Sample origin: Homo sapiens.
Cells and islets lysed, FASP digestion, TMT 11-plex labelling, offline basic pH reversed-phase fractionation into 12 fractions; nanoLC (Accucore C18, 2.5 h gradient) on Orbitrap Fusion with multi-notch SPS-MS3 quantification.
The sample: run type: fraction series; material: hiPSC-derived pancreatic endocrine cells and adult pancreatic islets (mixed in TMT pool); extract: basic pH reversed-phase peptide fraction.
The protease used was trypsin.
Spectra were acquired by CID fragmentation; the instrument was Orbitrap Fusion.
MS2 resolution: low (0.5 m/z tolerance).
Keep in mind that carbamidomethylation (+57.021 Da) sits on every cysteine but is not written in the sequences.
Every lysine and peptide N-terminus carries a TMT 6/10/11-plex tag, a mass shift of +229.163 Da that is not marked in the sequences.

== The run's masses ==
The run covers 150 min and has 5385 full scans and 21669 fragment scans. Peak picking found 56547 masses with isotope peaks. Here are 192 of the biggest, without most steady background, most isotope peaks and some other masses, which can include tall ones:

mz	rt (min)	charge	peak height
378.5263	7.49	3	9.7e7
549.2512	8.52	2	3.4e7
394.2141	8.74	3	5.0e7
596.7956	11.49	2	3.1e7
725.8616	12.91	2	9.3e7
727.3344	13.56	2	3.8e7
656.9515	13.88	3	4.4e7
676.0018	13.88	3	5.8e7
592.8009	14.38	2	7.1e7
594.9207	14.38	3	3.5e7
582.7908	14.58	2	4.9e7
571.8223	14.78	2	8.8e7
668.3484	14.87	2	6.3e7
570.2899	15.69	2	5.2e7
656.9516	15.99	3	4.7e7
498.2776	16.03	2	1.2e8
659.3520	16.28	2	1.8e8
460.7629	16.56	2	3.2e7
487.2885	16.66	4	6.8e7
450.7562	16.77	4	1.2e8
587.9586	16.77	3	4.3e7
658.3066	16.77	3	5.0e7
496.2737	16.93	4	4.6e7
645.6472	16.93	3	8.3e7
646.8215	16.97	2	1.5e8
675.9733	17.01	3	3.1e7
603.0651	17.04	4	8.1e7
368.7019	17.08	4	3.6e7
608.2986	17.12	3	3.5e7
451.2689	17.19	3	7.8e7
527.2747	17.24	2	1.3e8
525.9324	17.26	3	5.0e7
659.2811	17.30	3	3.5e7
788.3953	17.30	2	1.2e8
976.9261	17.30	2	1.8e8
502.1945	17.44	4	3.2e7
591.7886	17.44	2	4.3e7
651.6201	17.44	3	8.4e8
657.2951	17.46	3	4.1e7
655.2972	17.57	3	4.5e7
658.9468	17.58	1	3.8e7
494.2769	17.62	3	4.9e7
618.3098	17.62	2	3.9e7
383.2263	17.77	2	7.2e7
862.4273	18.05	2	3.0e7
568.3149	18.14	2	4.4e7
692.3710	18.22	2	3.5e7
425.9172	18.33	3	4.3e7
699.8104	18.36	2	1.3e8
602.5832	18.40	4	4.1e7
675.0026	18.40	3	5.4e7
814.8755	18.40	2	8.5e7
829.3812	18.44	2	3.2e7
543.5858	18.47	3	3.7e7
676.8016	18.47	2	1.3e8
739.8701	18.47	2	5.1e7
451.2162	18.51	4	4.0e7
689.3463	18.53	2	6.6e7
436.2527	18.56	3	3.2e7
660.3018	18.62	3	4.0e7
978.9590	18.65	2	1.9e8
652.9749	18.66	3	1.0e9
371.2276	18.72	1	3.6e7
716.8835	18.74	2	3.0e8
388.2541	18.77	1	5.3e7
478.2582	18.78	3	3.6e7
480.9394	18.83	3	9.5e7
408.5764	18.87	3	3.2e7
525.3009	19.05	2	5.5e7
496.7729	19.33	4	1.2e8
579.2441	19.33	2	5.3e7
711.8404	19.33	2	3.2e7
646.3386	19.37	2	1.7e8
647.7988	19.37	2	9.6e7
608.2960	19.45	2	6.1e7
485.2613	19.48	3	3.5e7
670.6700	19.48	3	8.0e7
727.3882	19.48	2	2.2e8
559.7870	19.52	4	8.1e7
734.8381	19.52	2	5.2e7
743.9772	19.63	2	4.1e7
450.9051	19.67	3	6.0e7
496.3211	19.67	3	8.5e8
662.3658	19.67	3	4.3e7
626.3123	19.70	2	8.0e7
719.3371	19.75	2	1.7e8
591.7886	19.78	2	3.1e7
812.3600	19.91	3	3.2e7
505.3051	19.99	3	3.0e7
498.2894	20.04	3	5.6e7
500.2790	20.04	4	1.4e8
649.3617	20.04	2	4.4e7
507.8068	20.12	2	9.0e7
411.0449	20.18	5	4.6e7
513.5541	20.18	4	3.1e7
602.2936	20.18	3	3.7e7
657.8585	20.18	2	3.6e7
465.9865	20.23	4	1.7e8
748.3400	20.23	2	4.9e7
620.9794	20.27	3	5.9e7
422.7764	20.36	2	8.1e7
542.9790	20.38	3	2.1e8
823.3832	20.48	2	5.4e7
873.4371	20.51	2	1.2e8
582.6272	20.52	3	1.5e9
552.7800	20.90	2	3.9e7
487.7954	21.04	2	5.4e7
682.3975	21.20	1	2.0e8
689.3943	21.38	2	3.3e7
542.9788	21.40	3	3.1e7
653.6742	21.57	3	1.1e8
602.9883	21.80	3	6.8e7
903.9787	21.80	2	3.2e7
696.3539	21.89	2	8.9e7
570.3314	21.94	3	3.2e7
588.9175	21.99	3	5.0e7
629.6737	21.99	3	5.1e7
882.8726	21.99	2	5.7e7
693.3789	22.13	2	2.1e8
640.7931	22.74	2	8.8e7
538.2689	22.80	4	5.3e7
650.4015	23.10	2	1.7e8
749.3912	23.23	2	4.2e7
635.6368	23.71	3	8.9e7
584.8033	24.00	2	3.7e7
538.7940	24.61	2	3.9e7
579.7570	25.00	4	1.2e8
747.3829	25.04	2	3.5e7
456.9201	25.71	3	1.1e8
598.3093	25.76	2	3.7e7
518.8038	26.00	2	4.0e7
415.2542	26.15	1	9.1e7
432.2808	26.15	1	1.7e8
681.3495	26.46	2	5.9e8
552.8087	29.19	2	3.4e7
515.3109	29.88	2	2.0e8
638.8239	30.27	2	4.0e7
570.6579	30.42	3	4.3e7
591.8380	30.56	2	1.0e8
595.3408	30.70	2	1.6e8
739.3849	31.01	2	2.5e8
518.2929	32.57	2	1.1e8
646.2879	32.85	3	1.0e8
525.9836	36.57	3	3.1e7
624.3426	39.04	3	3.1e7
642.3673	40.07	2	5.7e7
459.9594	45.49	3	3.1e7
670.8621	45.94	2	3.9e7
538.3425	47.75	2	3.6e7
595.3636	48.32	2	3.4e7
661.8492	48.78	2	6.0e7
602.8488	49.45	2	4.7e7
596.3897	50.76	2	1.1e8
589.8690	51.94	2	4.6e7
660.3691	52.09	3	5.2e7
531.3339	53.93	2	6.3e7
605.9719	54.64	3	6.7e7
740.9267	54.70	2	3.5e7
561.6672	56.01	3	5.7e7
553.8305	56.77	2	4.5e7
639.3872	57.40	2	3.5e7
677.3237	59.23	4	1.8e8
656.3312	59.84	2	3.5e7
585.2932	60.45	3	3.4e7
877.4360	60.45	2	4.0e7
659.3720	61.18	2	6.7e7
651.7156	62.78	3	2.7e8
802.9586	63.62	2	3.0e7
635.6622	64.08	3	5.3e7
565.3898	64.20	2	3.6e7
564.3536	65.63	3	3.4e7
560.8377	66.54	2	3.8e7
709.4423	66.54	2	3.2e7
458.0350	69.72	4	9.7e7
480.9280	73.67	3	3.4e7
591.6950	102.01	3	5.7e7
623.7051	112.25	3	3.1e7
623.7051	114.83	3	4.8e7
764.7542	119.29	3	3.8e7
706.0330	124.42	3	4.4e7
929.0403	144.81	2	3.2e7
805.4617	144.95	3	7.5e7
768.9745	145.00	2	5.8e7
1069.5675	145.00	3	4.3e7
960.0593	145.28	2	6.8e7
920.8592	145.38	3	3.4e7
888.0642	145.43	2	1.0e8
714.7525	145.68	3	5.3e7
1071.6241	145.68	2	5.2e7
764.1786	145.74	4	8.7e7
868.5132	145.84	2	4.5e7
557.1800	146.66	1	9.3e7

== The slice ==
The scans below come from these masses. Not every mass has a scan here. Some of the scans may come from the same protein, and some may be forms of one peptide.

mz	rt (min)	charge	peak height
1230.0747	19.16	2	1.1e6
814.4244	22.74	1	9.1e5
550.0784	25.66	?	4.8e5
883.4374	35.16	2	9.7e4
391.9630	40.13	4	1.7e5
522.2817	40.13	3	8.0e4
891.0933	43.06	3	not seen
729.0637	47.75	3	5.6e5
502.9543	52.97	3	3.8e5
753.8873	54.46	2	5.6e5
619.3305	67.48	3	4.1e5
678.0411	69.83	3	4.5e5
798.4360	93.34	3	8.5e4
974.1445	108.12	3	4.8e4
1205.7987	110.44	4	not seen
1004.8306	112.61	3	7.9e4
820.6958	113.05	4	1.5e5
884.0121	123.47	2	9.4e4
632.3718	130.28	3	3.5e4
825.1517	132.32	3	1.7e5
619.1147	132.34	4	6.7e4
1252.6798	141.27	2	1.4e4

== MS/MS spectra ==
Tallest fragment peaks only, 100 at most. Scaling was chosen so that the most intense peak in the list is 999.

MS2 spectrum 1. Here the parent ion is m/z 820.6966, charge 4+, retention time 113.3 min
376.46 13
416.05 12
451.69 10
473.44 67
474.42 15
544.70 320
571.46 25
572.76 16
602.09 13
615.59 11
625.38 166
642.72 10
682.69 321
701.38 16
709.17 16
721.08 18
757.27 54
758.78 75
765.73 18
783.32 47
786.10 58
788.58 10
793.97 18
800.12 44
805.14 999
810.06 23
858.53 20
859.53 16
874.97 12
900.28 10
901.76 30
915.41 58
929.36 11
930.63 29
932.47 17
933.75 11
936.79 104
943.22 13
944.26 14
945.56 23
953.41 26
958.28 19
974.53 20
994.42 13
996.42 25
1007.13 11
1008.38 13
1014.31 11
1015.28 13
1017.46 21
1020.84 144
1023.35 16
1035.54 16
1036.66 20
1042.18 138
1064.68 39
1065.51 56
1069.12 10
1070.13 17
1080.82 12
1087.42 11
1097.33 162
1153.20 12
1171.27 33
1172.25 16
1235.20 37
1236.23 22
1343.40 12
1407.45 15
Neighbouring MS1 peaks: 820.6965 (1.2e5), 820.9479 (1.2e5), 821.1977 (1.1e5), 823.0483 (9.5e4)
Assignments:
- 473.44: y(2)
- 901.76: y(4)
- 544.70: y(5)++
- 625.38: y(10)+++
- 682.69: y(12)+++
- 1097.33: b(16)++
- 936.79: b(19)+++
- 474.42: y(2) iso1
Putative IDs: {"EAM(+15.99)EDGEIDGN(+0.98)KVTLDWAKPK": "highly likely"}

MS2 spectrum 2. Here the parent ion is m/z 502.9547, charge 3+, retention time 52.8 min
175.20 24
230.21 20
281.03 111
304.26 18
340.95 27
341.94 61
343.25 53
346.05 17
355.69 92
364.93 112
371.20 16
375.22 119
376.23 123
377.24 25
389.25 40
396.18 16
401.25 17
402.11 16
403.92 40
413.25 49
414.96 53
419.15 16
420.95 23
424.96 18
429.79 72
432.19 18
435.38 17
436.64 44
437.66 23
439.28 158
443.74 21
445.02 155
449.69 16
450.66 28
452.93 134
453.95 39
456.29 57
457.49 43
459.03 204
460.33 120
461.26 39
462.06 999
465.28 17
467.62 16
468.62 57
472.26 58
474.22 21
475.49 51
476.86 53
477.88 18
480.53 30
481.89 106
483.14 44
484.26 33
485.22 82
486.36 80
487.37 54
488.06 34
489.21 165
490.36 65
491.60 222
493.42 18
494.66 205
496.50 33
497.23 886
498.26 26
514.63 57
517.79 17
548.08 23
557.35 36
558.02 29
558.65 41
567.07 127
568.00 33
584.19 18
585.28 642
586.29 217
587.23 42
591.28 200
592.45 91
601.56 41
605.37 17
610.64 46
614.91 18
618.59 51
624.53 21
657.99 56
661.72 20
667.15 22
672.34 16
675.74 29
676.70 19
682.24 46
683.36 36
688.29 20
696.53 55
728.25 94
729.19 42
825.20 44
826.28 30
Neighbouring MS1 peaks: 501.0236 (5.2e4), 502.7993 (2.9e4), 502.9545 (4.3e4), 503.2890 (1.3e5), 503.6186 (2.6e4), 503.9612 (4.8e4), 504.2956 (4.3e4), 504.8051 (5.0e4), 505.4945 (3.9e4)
Assignments:
- 175.20: y(1)
- 375.22: y(3)
- 591.28: y(5)
- 728.25: y(6)
- 364.93: y(6)++
- 462.06: y(8)++
- 343.25: b(1)
- 456.29: b(2)
- 585.28: b(3)
- 459.03: b(6)++
- 567.07: b(8)++
- 355.69: y(6)-H2O++
- 452.93: y(8)-H2O++
- 557.35: a(3)
- 497.23: precursor-H2O+++
- 586.29: b(3) iso1
- 592.45: y(5) iso1
- 729.19: y(6) iso1
Putative IDs: {"LIEPPHTDSLR": "almost certain"}

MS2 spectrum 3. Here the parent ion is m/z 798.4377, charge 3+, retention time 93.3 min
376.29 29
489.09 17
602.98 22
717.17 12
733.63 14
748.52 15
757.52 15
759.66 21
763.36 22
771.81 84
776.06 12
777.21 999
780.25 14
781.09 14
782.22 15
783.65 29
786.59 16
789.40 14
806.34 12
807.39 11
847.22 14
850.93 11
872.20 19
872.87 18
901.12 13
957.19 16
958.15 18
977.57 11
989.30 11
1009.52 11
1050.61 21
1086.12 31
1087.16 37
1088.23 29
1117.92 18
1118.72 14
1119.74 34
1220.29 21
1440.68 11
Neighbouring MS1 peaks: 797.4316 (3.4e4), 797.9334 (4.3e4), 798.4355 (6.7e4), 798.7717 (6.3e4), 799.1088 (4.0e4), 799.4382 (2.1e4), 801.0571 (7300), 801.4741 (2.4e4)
Assignments:
- 376.29: y(1)
- 602.98: y(6)++
- 759.66: y(9)++
Putative IDs: {"WSM(+15.99)PELAEVEENKK": "highly likely"}

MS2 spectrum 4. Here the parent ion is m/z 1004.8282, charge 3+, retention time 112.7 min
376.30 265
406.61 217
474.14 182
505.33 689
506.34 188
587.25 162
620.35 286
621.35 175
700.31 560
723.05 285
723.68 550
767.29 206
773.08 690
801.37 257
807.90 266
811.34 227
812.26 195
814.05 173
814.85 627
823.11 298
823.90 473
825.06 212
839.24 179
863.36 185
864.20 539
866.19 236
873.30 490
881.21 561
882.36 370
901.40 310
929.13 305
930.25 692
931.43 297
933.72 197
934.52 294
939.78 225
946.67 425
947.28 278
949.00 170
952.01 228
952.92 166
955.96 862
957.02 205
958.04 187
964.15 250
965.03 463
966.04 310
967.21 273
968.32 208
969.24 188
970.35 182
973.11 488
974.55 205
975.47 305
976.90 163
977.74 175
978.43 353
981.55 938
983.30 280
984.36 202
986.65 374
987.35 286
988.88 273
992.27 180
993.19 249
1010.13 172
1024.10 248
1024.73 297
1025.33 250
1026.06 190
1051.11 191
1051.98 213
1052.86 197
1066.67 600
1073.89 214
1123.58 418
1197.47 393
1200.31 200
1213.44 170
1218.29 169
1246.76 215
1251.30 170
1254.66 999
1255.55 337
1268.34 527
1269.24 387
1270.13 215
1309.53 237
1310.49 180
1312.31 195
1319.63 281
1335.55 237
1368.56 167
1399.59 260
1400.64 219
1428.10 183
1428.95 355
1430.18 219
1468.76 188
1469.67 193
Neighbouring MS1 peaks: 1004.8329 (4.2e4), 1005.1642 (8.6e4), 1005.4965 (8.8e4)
Assignments:
- 505.33: y(2)
- 620.35: y(3)
- 767.29: y(4)
- 881.21: y(5)
- 1268.34: y(9)
- 978.43: y(15)++
- 811.34: b(5)
- 1218.29: b(8)
- 773.08: b(11)++
- 873.30: b(13)++
- 901.40: b(14)++
- 981.55: b(15)++
- 1010.13: b(16)++
- 1066.67: b(17)++
- 1123.58: b(18)++
- 1197.47: b(19)++
- 1254.66: b(20)++
- 1200.31: b(8)-H2O
- 506.34: y(2) iso1
- 882.36: y(5) iso1
- 1269.24: y(9) iso1
Putative IDs: {"NRVPDSCCINVTVGCGINFN(+0.98)EK": "almost certain"}

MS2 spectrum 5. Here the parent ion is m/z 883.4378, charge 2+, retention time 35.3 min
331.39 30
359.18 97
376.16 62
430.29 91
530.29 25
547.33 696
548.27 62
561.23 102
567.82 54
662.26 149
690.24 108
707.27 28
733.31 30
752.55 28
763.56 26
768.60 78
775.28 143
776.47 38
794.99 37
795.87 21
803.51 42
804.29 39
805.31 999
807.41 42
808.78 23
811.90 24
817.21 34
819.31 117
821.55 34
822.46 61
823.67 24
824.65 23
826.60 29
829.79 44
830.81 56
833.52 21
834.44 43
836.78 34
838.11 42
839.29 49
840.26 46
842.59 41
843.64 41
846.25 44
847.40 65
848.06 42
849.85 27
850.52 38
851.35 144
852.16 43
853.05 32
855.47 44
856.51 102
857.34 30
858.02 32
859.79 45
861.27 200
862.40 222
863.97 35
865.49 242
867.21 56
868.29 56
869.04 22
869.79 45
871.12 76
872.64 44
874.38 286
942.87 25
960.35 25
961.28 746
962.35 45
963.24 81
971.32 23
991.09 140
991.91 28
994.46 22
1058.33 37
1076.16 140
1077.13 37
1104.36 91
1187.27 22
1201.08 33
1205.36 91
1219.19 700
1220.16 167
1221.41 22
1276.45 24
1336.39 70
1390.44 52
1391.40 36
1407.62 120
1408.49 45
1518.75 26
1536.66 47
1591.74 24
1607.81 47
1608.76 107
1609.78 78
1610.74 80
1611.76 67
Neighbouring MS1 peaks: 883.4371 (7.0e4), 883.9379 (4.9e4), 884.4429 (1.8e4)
Assignments:
- 376.16: y(1)
- 547.33: y(3)
- 662.26: y(4)
- 775.28: y(5)
- 961.28: y(7)
- 1076.16: y(8)
- 1205.36: y(9)
- 1336.39: y(10)
- 1407.62: y(11)
- 359.18: b(1)
- 430.29: b(2)
- 561.23: b(3)
- 690.24: b(4)
- 805.31: b(5)
- 862.40: b(6)
- 991.09: b(7)
- 1104.36: b(8)
- 1219.19: b(9)
- 1276.45: b(10)
- 963.24: a(7)
- 874.38: precursor-H2O++
- 548.27: y(3) iso1
- 776.47: y(5) iso1
- 962.35: y(7) iso1
- 991.91: b(7) iso1
- 1077.13: y(8) iso1
- 1220.16: b(9) iso1
- 1408.49: y(11) iso1
Putative IDs: {"EAMEDGEIDGNK": "almost certain"}

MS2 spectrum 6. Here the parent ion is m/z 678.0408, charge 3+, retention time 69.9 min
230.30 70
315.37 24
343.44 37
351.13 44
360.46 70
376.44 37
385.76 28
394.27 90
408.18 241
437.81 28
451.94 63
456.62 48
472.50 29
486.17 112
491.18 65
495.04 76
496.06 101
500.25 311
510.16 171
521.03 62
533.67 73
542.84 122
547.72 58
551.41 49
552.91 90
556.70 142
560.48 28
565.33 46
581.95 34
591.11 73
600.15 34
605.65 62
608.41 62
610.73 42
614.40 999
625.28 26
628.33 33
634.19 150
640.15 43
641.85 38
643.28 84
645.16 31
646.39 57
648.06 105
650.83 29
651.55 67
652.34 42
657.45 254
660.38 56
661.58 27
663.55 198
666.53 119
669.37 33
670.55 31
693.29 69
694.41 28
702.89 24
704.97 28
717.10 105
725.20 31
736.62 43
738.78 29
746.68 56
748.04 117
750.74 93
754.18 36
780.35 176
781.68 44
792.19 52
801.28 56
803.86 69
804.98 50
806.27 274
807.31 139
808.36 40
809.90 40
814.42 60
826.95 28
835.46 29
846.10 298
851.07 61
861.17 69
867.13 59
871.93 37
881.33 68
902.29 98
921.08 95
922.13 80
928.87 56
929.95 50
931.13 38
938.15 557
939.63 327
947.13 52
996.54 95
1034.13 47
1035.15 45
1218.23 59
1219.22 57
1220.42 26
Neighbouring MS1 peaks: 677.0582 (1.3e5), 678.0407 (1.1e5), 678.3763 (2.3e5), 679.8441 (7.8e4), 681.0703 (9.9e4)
Assignments:
- 693.29: y(5)
- 806.27: y(6)
- 814.42: b(3)
- 408.18: b(3)++
- 500.25: b(5)++
- 556.70: b(6)++
- 750.74: b(9)++
- 694.41: y(5) iso1
- 807.31: y(6) iso1
Putative IDs: {"IKNPSIDLCTCPR": "almost certain"}

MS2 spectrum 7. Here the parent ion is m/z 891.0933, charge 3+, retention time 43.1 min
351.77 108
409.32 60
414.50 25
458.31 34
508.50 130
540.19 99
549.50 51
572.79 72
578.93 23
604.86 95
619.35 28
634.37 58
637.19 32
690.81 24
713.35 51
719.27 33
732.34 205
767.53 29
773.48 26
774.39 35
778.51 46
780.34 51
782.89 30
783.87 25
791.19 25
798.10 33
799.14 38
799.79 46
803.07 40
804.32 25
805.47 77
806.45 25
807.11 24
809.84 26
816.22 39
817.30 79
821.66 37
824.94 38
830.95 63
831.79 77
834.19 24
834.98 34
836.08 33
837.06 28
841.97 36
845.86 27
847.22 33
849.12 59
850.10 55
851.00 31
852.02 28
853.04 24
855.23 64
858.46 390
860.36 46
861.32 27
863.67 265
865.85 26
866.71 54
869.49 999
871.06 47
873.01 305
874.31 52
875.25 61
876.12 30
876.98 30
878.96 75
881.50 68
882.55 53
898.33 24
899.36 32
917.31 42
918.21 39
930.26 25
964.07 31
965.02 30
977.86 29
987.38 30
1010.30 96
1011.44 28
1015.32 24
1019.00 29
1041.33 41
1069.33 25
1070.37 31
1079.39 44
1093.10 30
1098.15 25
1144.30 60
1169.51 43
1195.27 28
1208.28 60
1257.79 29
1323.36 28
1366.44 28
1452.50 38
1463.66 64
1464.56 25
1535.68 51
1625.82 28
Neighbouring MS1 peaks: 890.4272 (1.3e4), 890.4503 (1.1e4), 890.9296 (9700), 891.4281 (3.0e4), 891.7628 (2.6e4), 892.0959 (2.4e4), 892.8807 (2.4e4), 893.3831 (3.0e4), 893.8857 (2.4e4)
Assignments:
- 634.37: y(3)
- 863.67: y(6)
- 1010.30: y(7)
- 1366.44: y(11)
- 1463.66: y(12)
- 351.77: b(2)++
- 817.30: b(3)
- 1079.39: b(5)
- 540.19: b(5)++
- 604.86: b(6)++
- 732.34: y(12)++ or y(4)-NH3
- 1011.44: y(7) iso1
- 1464.56: y(12) iso1
Putative IDs: {"KN(+0.98)DM(+15.99)DEPPSGDFGGDEEK": "almost certain"}

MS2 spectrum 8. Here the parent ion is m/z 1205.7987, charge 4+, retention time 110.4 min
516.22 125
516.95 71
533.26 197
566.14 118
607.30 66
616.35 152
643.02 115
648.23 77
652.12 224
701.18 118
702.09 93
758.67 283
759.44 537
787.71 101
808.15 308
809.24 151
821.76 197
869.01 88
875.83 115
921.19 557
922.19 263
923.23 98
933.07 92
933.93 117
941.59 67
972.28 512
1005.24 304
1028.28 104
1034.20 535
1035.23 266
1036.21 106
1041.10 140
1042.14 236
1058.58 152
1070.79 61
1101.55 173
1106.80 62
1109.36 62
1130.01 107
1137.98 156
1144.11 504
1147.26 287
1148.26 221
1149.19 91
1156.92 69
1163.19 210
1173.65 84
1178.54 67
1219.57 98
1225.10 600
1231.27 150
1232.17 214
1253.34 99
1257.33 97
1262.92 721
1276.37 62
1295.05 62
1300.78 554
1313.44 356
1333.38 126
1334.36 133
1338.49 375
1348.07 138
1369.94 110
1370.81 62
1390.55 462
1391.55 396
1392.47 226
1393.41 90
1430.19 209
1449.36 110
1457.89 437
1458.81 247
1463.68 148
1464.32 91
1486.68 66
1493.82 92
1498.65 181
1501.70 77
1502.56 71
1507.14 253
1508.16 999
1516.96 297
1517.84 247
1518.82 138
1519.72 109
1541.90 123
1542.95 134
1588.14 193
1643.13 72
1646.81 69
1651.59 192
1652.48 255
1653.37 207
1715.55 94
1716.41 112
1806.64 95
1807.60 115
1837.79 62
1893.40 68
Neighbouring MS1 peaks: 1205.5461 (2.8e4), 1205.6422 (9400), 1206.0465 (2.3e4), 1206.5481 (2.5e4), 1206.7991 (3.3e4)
Assignments:
- 533.26: y(4)
- 648.23: y(5)
- 808.15: y(6)
- 921.19: y(7)
- 1034.20: y(8)
- 1147.26: y(9)
- 1276.37: y(10)
- 1333.38: y(11)
- 1390.55: y(12)
- 1646.81: y(14)
- 1806.64: y(15)
- 1300.78: y(21)++
- 1369.94: y(22)++
- 1541.90: y(25)++
- 1652.48: y(27)++
- 701.18: b(9)++
- 758.67: b(10)++
- 869.01: b(12)++
- 1313.44: b(19)++
- 875.83: b(19)+++
- 1457.89: b(21)++
- 972.28: b(21)+++
- 1507.14: b(22)++
- 1005.24: b(22)+++
- 1058.58: b(23)+++
- 1715.55: b(25)++
- 1144.11: b(25)+++
- 1225.10: b(28)+++
- 1893.40: b(29)++
- 1501.70: y(13)-NH3
- 1643.13: y(27)-H2O++
- 1837.79: a(13)
- 616.35: b(7)++ or a(2)
- 809.24: y(6) iso1
- 922.19: y(7) iso1
- 1035.23: y(8) iso1
- 1148.26: y(9) iso1
- 1334.36: y(11) iso1
- 1391.55: y(12) iso1
- 1502.56: y(13)-NH3 iso1
- 1807.60: y(15) iso1
Putative IDs: {"KGEEEVTAVDGYETDHQDYCEVCQQGGEIILCDTCPR selected as M+1": "highly likely"}

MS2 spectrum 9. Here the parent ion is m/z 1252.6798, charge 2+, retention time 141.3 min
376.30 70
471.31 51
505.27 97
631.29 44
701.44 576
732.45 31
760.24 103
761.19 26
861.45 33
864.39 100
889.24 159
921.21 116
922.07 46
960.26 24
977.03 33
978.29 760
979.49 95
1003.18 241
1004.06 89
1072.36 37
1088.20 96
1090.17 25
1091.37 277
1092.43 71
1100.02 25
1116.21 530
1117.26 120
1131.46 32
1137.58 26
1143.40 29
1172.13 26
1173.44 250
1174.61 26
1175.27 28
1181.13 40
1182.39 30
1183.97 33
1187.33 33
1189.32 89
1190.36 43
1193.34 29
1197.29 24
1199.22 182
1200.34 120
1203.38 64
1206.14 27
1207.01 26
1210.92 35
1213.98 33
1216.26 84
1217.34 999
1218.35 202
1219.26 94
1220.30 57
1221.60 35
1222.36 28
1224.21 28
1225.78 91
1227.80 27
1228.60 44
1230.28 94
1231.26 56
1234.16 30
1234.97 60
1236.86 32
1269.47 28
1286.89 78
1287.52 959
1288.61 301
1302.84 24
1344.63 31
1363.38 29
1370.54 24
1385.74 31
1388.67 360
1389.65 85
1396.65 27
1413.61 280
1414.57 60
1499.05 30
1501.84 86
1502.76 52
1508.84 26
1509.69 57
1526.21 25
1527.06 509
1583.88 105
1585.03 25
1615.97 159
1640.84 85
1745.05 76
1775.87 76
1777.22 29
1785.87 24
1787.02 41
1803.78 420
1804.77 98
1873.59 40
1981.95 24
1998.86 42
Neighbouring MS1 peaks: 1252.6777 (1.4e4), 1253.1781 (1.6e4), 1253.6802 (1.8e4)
Assignments:
- 376.30: y(1)
- 505.27: y(2)
- 701.44: y(4)
- 864.39: y(5)
- 921.21: y(6)
- 978.29: y(7)
- 1091.37: y(8)
- 1287.52: y(10)
- 1388.67: y(11)
- 1501.84: y(12)
- 1615.97: y(13)
- 471.31: b(2)
- 631.29: b(3)
- 760.24: b(4)
- 889.24: b(5)
- 1003.18: b(6)
- 1116.21: b(7)
- 1217.34: b(8)
- 1413.61: b(10)
- 1583.88: b(12)
- 1640.84: b(13)
- 1803.78: b(14)
- 1173.44: y(9)-NH3
- 1269.47: y(10)-H2O
- 1370.54: y(11)-H2O
- 1199.22: b(8)-H2O
- 1396.65: b(10)-NH3
- 1509.69: b(11)-NH3
- 1785.87: b(14)-H2O
- 1981.95: b(16)-H2O
- 1189.32: a(8)
- 1775.87: a(14)
- 761.19: b(4) iso1
- 922.07: y(6) iso1
- 979.49: y(7) iso1
- 1004.06: b(6) iso1
- 1092.43: y(8) iso1
- 1117.26: b(7) iso1
- 1174.61: y(9)-NH3 iso1
- 1218.35: b(8) iso1
- 1288.61: y(10) iso1
- 1389.65: y(11) iso1
- 1414.57: b(10) iso1
- 1502.76: y(12) iso1
- 1585.03: b(12) iso1
- 1804.77: b(14) iso1
Putative IDs: {"IQCEENLTPVIGGYPVEK": "almost certain"}

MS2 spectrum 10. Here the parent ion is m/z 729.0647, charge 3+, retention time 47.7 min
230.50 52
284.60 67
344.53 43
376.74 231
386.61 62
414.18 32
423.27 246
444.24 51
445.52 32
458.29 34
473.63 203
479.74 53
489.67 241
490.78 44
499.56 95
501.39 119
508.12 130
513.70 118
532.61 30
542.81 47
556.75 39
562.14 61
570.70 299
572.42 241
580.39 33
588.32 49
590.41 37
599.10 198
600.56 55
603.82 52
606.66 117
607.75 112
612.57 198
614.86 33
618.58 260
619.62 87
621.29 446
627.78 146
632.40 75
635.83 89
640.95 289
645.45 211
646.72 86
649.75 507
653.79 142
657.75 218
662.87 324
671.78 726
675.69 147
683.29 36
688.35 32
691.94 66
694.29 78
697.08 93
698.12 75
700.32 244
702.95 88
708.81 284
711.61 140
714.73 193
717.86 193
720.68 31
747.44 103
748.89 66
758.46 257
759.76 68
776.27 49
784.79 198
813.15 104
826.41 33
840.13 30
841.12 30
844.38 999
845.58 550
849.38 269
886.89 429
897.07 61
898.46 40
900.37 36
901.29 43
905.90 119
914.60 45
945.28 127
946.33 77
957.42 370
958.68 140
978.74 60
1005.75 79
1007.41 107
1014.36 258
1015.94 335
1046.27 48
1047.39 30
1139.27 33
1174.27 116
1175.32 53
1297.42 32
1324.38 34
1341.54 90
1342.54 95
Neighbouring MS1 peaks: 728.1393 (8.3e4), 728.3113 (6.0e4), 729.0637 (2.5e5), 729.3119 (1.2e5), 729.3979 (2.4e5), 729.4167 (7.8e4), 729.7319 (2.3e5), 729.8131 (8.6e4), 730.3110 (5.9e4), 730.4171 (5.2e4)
Assignments:
- 489.67: y(2)
- 618.58: y(3)
- 747.44: y(4)
- 844.38: y(5)
- 473.63: y(6)++
- 386.61: b(1)
- 513.70: b(6)++
- 570.70: b(7)++
- 621.29: b(8)++
- 671.78: b(9)++
- 784.79: b(11)++
- 849.38: b(12)++
- 905.90: b(13)++
- 600.56: y(3)-H2O
- 490.78: y(2) iso1
- 619.62: y(3) iso1
- 845.58: y(5) iso1
Putative IDs: {"RPNWNQNTTPEELK": "almost certain"}

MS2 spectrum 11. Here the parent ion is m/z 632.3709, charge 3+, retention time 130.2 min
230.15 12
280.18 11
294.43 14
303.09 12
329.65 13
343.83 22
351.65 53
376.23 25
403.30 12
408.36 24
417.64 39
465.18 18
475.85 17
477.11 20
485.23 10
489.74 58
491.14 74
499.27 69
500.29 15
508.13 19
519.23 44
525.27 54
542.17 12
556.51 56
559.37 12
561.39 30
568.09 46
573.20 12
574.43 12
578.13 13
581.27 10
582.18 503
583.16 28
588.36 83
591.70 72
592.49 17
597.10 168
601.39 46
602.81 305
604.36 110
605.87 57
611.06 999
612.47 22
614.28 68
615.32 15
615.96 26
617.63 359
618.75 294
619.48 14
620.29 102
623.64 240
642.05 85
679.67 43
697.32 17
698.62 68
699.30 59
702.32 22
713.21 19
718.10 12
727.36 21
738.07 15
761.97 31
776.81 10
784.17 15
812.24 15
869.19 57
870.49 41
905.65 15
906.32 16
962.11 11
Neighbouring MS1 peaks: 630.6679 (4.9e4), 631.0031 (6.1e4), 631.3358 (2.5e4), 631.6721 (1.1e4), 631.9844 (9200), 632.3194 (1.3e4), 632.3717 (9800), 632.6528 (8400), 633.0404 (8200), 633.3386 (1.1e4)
Assignments:
- 499.27: y(5)
- 614.28: y(6)
- 343.83: b(2)++
- 556.51: b(5)++
- 727.36: b(9)++
- 597.10: y(11)-NH3++ or y(6)-NH3
- 500.29: y(5) iso1
- 615.32: y(6) iso1
Putative IDs: {"KVFFMAVDGVAPR": "highly likely"}

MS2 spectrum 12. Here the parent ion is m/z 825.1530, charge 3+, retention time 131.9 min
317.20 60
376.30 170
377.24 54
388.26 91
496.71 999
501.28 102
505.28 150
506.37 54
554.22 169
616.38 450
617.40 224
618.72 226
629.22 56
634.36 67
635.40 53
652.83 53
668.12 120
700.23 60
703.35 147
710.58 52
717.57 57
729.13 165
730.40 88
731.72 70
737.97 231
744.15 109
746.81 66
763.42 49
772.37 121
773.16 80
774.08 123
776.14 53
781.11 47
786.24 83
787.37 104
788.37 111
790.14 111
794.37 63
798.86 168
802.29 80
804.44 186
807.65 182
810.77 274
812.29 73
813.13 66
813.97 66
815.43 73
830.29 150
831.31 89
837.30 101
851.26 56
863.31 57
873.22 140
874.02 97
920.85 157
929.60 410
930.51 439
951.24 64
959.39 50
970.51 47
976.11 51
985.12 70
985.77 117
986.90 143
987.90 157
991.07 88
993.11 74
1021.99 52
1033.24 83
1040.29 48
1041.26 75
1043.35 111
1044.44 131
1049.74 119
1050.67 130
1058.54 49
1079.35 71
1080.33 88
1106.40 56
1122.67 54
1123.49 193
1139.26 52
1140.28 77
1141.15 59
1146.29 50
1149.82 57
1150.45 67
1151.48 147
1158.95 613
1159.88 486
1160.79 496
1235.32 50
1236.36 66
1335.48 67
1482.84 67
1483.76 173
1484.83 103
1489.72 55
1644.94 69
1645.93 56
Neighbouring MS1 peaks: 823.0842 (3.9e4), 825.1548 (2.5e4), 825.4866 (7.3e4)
Assignments:
- 376.30: y(1)
- 505.28: y(2)
- 634.36: y(3)
- 496.71: y(4)++
- 668.12: y(7)++
- 717.57: y(8)++
- 774.08: y(9)++
- 873.22: y(11)++
- 929.60: y(12)++
- 986.90: y(13)++
- 1079.35: y(15)++
- 317.20: b(1)
- 388.26: b(2)
- 501.28: b(3)
- 616.38: b(4)
- 830.29: b(6)
- 1482.84: b(12)
- 985.12: b(14)++
- 1049.74: b(15)++
- 920.85: b(13)++ or y(12)-H2O++
- 377.24: y(1) iso1
- 506.37: y(2) iso1
- 617.40: b(4) iso1
- 831.31: b(6) iso1
Putative IDs: {"SAIDLTPIVVEDKEEK": "almost certain"}

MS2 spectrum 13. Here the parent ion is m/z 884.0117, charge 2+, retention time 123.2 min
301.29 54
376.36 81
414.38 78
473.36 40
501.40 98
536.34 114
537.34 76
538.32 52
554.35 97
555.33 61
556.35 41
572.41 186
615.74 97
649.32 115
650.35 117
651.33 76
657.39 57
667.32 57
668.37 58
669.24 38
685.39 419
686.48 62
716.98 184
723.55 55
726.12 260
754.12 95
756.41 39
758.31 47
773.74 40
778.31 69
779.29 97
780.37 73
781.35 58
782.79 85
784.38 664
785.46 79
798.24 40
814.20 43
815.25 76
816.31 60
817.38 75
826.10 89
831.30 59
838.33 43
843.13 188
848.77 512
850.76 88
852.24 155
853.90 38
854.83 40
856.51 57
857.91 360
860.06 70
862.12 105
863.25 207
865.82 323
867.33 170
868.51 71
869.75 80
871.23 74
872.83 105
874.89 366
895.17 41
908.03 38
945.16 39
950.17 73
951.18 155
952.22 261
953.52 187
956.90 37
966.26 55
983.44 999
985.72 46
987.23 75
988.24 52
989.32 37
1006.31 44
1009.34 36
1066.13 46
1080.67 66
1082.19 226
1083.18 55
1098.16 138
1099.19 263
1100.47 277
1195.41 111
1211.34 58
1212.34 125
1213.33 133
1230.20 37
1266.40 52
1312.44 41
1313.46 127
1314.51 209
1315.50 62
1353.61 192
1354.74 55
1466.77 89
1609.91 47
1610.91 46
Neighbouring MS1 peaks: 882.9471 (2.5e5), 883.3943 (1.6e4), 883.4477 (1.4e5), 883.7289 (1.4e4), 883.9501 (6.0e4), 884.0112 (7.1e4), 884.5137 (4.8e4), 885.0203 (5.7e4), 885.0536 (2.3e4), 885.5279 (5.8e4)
Assignments:
- 758.31: y(7)
- 983.44: y(9)
- 1353.61: y(13)
- 1466.77: y(14)
- 501.40: b(3)
- 572.41: b(4)
- 685.39: b(5)
- 784.38: b(6)
- 554.35: b(4)-H2O
- 667.32: b(5)-H2O
- 473.36: a(3)
- 657.39: a(5)
- 756.41: a(6)
- 874.89: precursor-H2O++
- 686.48: b(5) iso1
- 785.46: b(6) iso1
- 1354.74: y(13) iso1
Putative IDs: {"AISALVPQGGPVLCR": "almost certain"}

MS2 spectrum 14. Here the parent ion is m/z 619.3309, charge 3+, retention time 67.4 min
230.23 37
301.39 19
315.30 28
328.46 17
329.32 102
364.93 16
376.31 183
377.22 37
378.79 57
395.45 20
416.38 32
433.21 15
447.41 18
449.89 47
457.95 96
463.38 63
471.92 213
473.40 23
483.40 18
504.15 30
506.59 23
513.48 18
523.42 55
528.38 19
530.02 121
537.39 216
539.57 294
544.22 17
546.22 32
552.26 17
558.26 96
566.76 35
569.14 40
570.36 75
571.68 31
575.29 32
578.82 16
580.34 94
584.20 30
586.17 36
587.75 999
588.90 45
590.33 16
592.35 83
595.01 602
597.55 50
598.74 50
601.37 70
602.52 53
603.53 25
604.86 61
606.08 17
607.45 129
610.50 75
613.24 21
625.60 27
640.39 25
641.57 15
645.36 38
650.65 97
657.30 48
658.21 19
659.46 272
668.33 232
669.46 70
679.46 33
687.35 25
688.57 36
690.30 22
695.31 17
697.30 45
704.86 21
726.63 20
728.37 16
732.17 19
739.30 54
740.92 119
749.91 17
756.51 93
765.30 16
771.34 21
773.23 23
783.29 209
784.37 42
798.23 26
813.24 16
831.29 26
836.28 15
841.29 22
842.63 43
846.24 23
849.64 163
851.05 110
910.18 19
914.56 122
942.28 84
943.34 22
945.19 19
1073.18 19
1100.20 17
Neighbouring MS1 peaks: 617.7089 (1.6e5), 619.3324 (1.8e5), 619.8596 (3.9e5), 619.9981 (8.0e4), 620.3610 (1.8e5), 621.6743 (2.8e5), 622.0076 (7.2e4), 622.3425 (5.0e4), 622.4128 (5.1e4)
Assignments:
- 376.31: y(1)
- 539.57: y(2)
- 668.33: y(3)
- 783.29: y(4)
- 914.56: y(5)
- 457.95: y(5)++
- 657.30: b(4)
- 329.32: b(4)++
- 756.51: b(5)
- 378.79: b(5)++
- 471.92: b(6)++
- 537.39: b(7)++
- 595.01: b(8)++
- 659.46: b(9)++
- 740.92: b(10)++
- 640.39: b(4)-NH3
- 377.22: y(1) iso1
- 658.21: b(4) iso1
- 669.46: y(3) iso1
- 784.37: y(4) iso1
Putative IDs: {"RAAEVWMDEYK": "almost certain"}

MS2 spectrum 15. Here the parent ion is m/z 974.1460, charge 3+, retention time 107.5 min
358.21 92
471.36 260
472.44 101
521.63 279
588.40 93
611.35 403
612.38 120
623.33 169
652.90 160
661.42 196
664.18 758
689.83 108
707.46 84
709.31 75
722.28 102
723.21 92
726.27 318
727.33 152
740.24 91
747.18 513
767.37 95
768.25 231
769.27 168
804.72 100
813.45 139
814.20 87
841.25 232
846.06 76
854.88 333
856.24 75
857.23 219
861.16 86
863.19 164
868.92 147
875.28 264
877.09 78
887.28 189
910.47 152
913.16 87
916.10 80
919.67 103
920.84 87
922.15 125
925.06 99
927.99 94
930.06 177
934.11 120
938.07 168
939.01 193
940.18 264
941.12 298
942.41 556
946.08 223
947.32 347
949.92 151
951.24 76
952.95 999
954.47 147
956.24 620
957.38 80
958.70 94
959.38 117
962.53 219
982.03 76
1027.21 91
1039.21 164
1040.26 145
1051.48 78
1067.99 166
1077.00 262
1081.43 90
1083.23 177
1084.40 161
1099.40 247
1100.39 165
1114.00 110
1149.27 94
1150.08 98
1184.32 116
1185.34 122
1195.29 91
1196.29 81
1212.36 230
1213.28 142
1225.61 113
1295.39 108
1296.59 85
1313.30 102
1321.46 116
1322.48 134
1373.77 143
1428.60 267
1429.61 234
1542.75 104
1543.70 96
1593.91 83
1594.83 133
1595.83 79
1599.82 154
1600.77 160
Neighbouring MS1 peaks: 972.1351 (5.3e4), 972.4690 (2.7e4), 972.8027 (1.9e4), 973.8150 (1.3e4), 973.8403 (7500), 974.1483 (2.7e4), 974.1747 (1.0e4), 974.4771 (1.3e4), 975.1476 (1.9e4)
Assignments:
- 611.35: y(5)
- 726.27: y(6)
- 841.25: y(7)
- 940.18: y(8)
- 1039.21: y(9)
- 1321.46: y(12)
- 661.42: y(12)++
- 689.83: y(13)++
- 747.18: y(15)++
- 854.88: y(17)++
- 919.67: y(18)++
- 1225.61: y(24)++
- 358.21: b(1)
- 1212.36: b(9)
- 1428.60: b(11)
- 1542.75: b(13)
- 1599.82: b(14)
- 877.09: b(16)++
- 1373.77: b(25)++
- 846.06: y(17)-H2O++
- 982.03: b(18)-H2O++
- 942.41: a(7)
- 612.38: y(5) iso1
- 727.33: y(6) iso1
- 1213.28: b(9) iso1
- 1429.61: b(11) iso1
- 1543.70: b(13) iso1
- 1600.77: b(14) iso1
Putative IDs: {"QIPSAEDLETDGGGPGQVVDDGLEHR": "almost certain"}

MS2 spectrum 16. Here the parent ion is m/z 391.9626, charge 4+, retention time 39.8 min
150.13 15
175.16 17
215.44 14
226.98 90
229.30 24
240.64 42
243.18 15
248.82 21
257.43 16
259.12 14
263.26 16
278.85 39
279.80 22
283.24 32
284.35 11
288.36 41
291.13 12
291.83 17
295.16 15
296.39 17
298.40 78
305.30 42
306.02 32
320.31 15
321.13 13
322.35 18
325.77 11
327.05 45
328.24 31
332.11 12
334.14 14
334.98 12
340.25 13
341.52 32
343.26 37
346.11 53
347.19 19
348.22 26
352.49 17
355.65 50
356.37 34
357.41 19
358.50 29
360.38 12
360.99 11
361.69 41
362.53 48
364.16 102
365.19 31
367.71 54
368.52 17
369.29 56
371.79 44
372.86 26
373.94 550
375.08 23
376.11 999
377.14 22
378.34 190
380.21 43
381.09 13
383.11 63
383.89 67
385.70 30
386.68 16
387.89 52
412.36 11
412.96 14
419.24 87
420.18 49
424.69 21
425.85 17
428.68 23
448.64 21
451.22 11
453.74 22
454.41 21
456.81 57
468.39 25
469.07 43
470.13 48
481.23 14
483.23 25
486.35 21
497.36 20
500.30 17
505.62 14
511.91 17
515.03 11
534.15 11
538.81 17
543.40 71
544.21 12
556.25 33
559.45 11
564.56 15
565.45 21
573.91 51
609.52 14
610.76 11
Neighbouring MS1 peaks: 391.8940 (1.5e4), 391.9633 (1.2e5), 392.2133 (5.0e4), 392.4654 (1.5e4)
Assignments:
- 419.24: y(3)
- 556.25: y(4)
- 343.26: b(1)
Putative IDs: {"LHDM(+15.99)LGPHMLR": "almost certain"}

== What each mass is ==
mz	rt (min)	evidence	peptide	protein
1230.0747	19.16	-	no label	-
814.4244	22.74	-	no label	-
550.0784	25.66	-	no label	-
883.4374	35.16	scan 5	EAMEDGEIDGNK	NCL
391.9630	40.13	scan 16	LHDM(+15.99)LGPHMLR	CHD4
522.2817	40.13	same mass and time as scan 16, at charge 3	LHDM(+15.99)LGPHMLR	CHD4
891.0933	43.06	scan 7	KN(+0.98)DM(+15.99)DEPPSGDFGGDEEK	CHD4
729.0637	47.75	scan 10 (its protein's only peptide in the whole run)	RPNWNQNTTPEELK	LSG1 (rests on one peptide)
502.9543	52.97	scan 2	LIEPPHTDSLR	DHX57
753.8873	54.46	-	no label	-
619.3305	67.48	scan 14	RAAEVWMDEYK	GALNT2 (or a close relative)
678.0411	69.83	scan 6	IKNPSIDLCTCPR	DHX57
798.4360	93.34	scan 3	WSM(+15.99)PELAEVEENKK	CHD4
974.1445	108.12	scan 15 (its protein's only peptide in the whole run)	QIPSAEDLETDGGGPGQVVDDGLEHR	HDAC7 (rests on one peptide)
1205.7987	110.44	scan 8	KGEEEVTAVDGYETDHQDYCEVCQQGGEIILCDTCPR selected as M+1	CHD4
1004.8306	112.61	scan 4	NRVPDSCCINVTVGCGINFN(+0.98)EK	CD63
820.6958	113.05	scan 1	EAM(+15.99)EDGEIDGN(+0.98)KVTLDWAKPK	NCL
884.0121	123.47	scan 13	AISALVPQGGPVLCR	MTA1
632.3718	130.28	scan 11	KVFFMAVDGVAPR	XRN1
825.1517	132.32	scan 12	SAIDLTPIVVEDKEEK	CHD4
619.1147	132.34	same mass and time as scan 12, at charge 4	SAIDLTPIVVEDKEEK	CHD4
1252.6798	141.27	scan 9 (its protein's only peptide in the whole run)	IQCEENLTPVIGGYPVEK	CRTAP (rests on one peptide)

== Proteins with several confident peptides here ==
- Scans 1 and 5: 2 peptides of Nucleolin (NCL, P19338). These scans cover residues 628-648 of its 710 residues.
- Scans 2 and 6: 2 peptides of Putative ATP-dependent RNA helicase DHX57 (DHX57, Q6P158). These scans cover residues 1024-1034 and 1359-1371 of its 1386 residues.
- Scans 3, 7, 8, 12 and 16: 5 peptides of Chromodomain-helicase-DNA-binding protein 4 (CHD4, Q14839). These scans cover residues 354-390, 577-594, 946-956, 1516-1529 and 1648-1663 of its 1912 residues.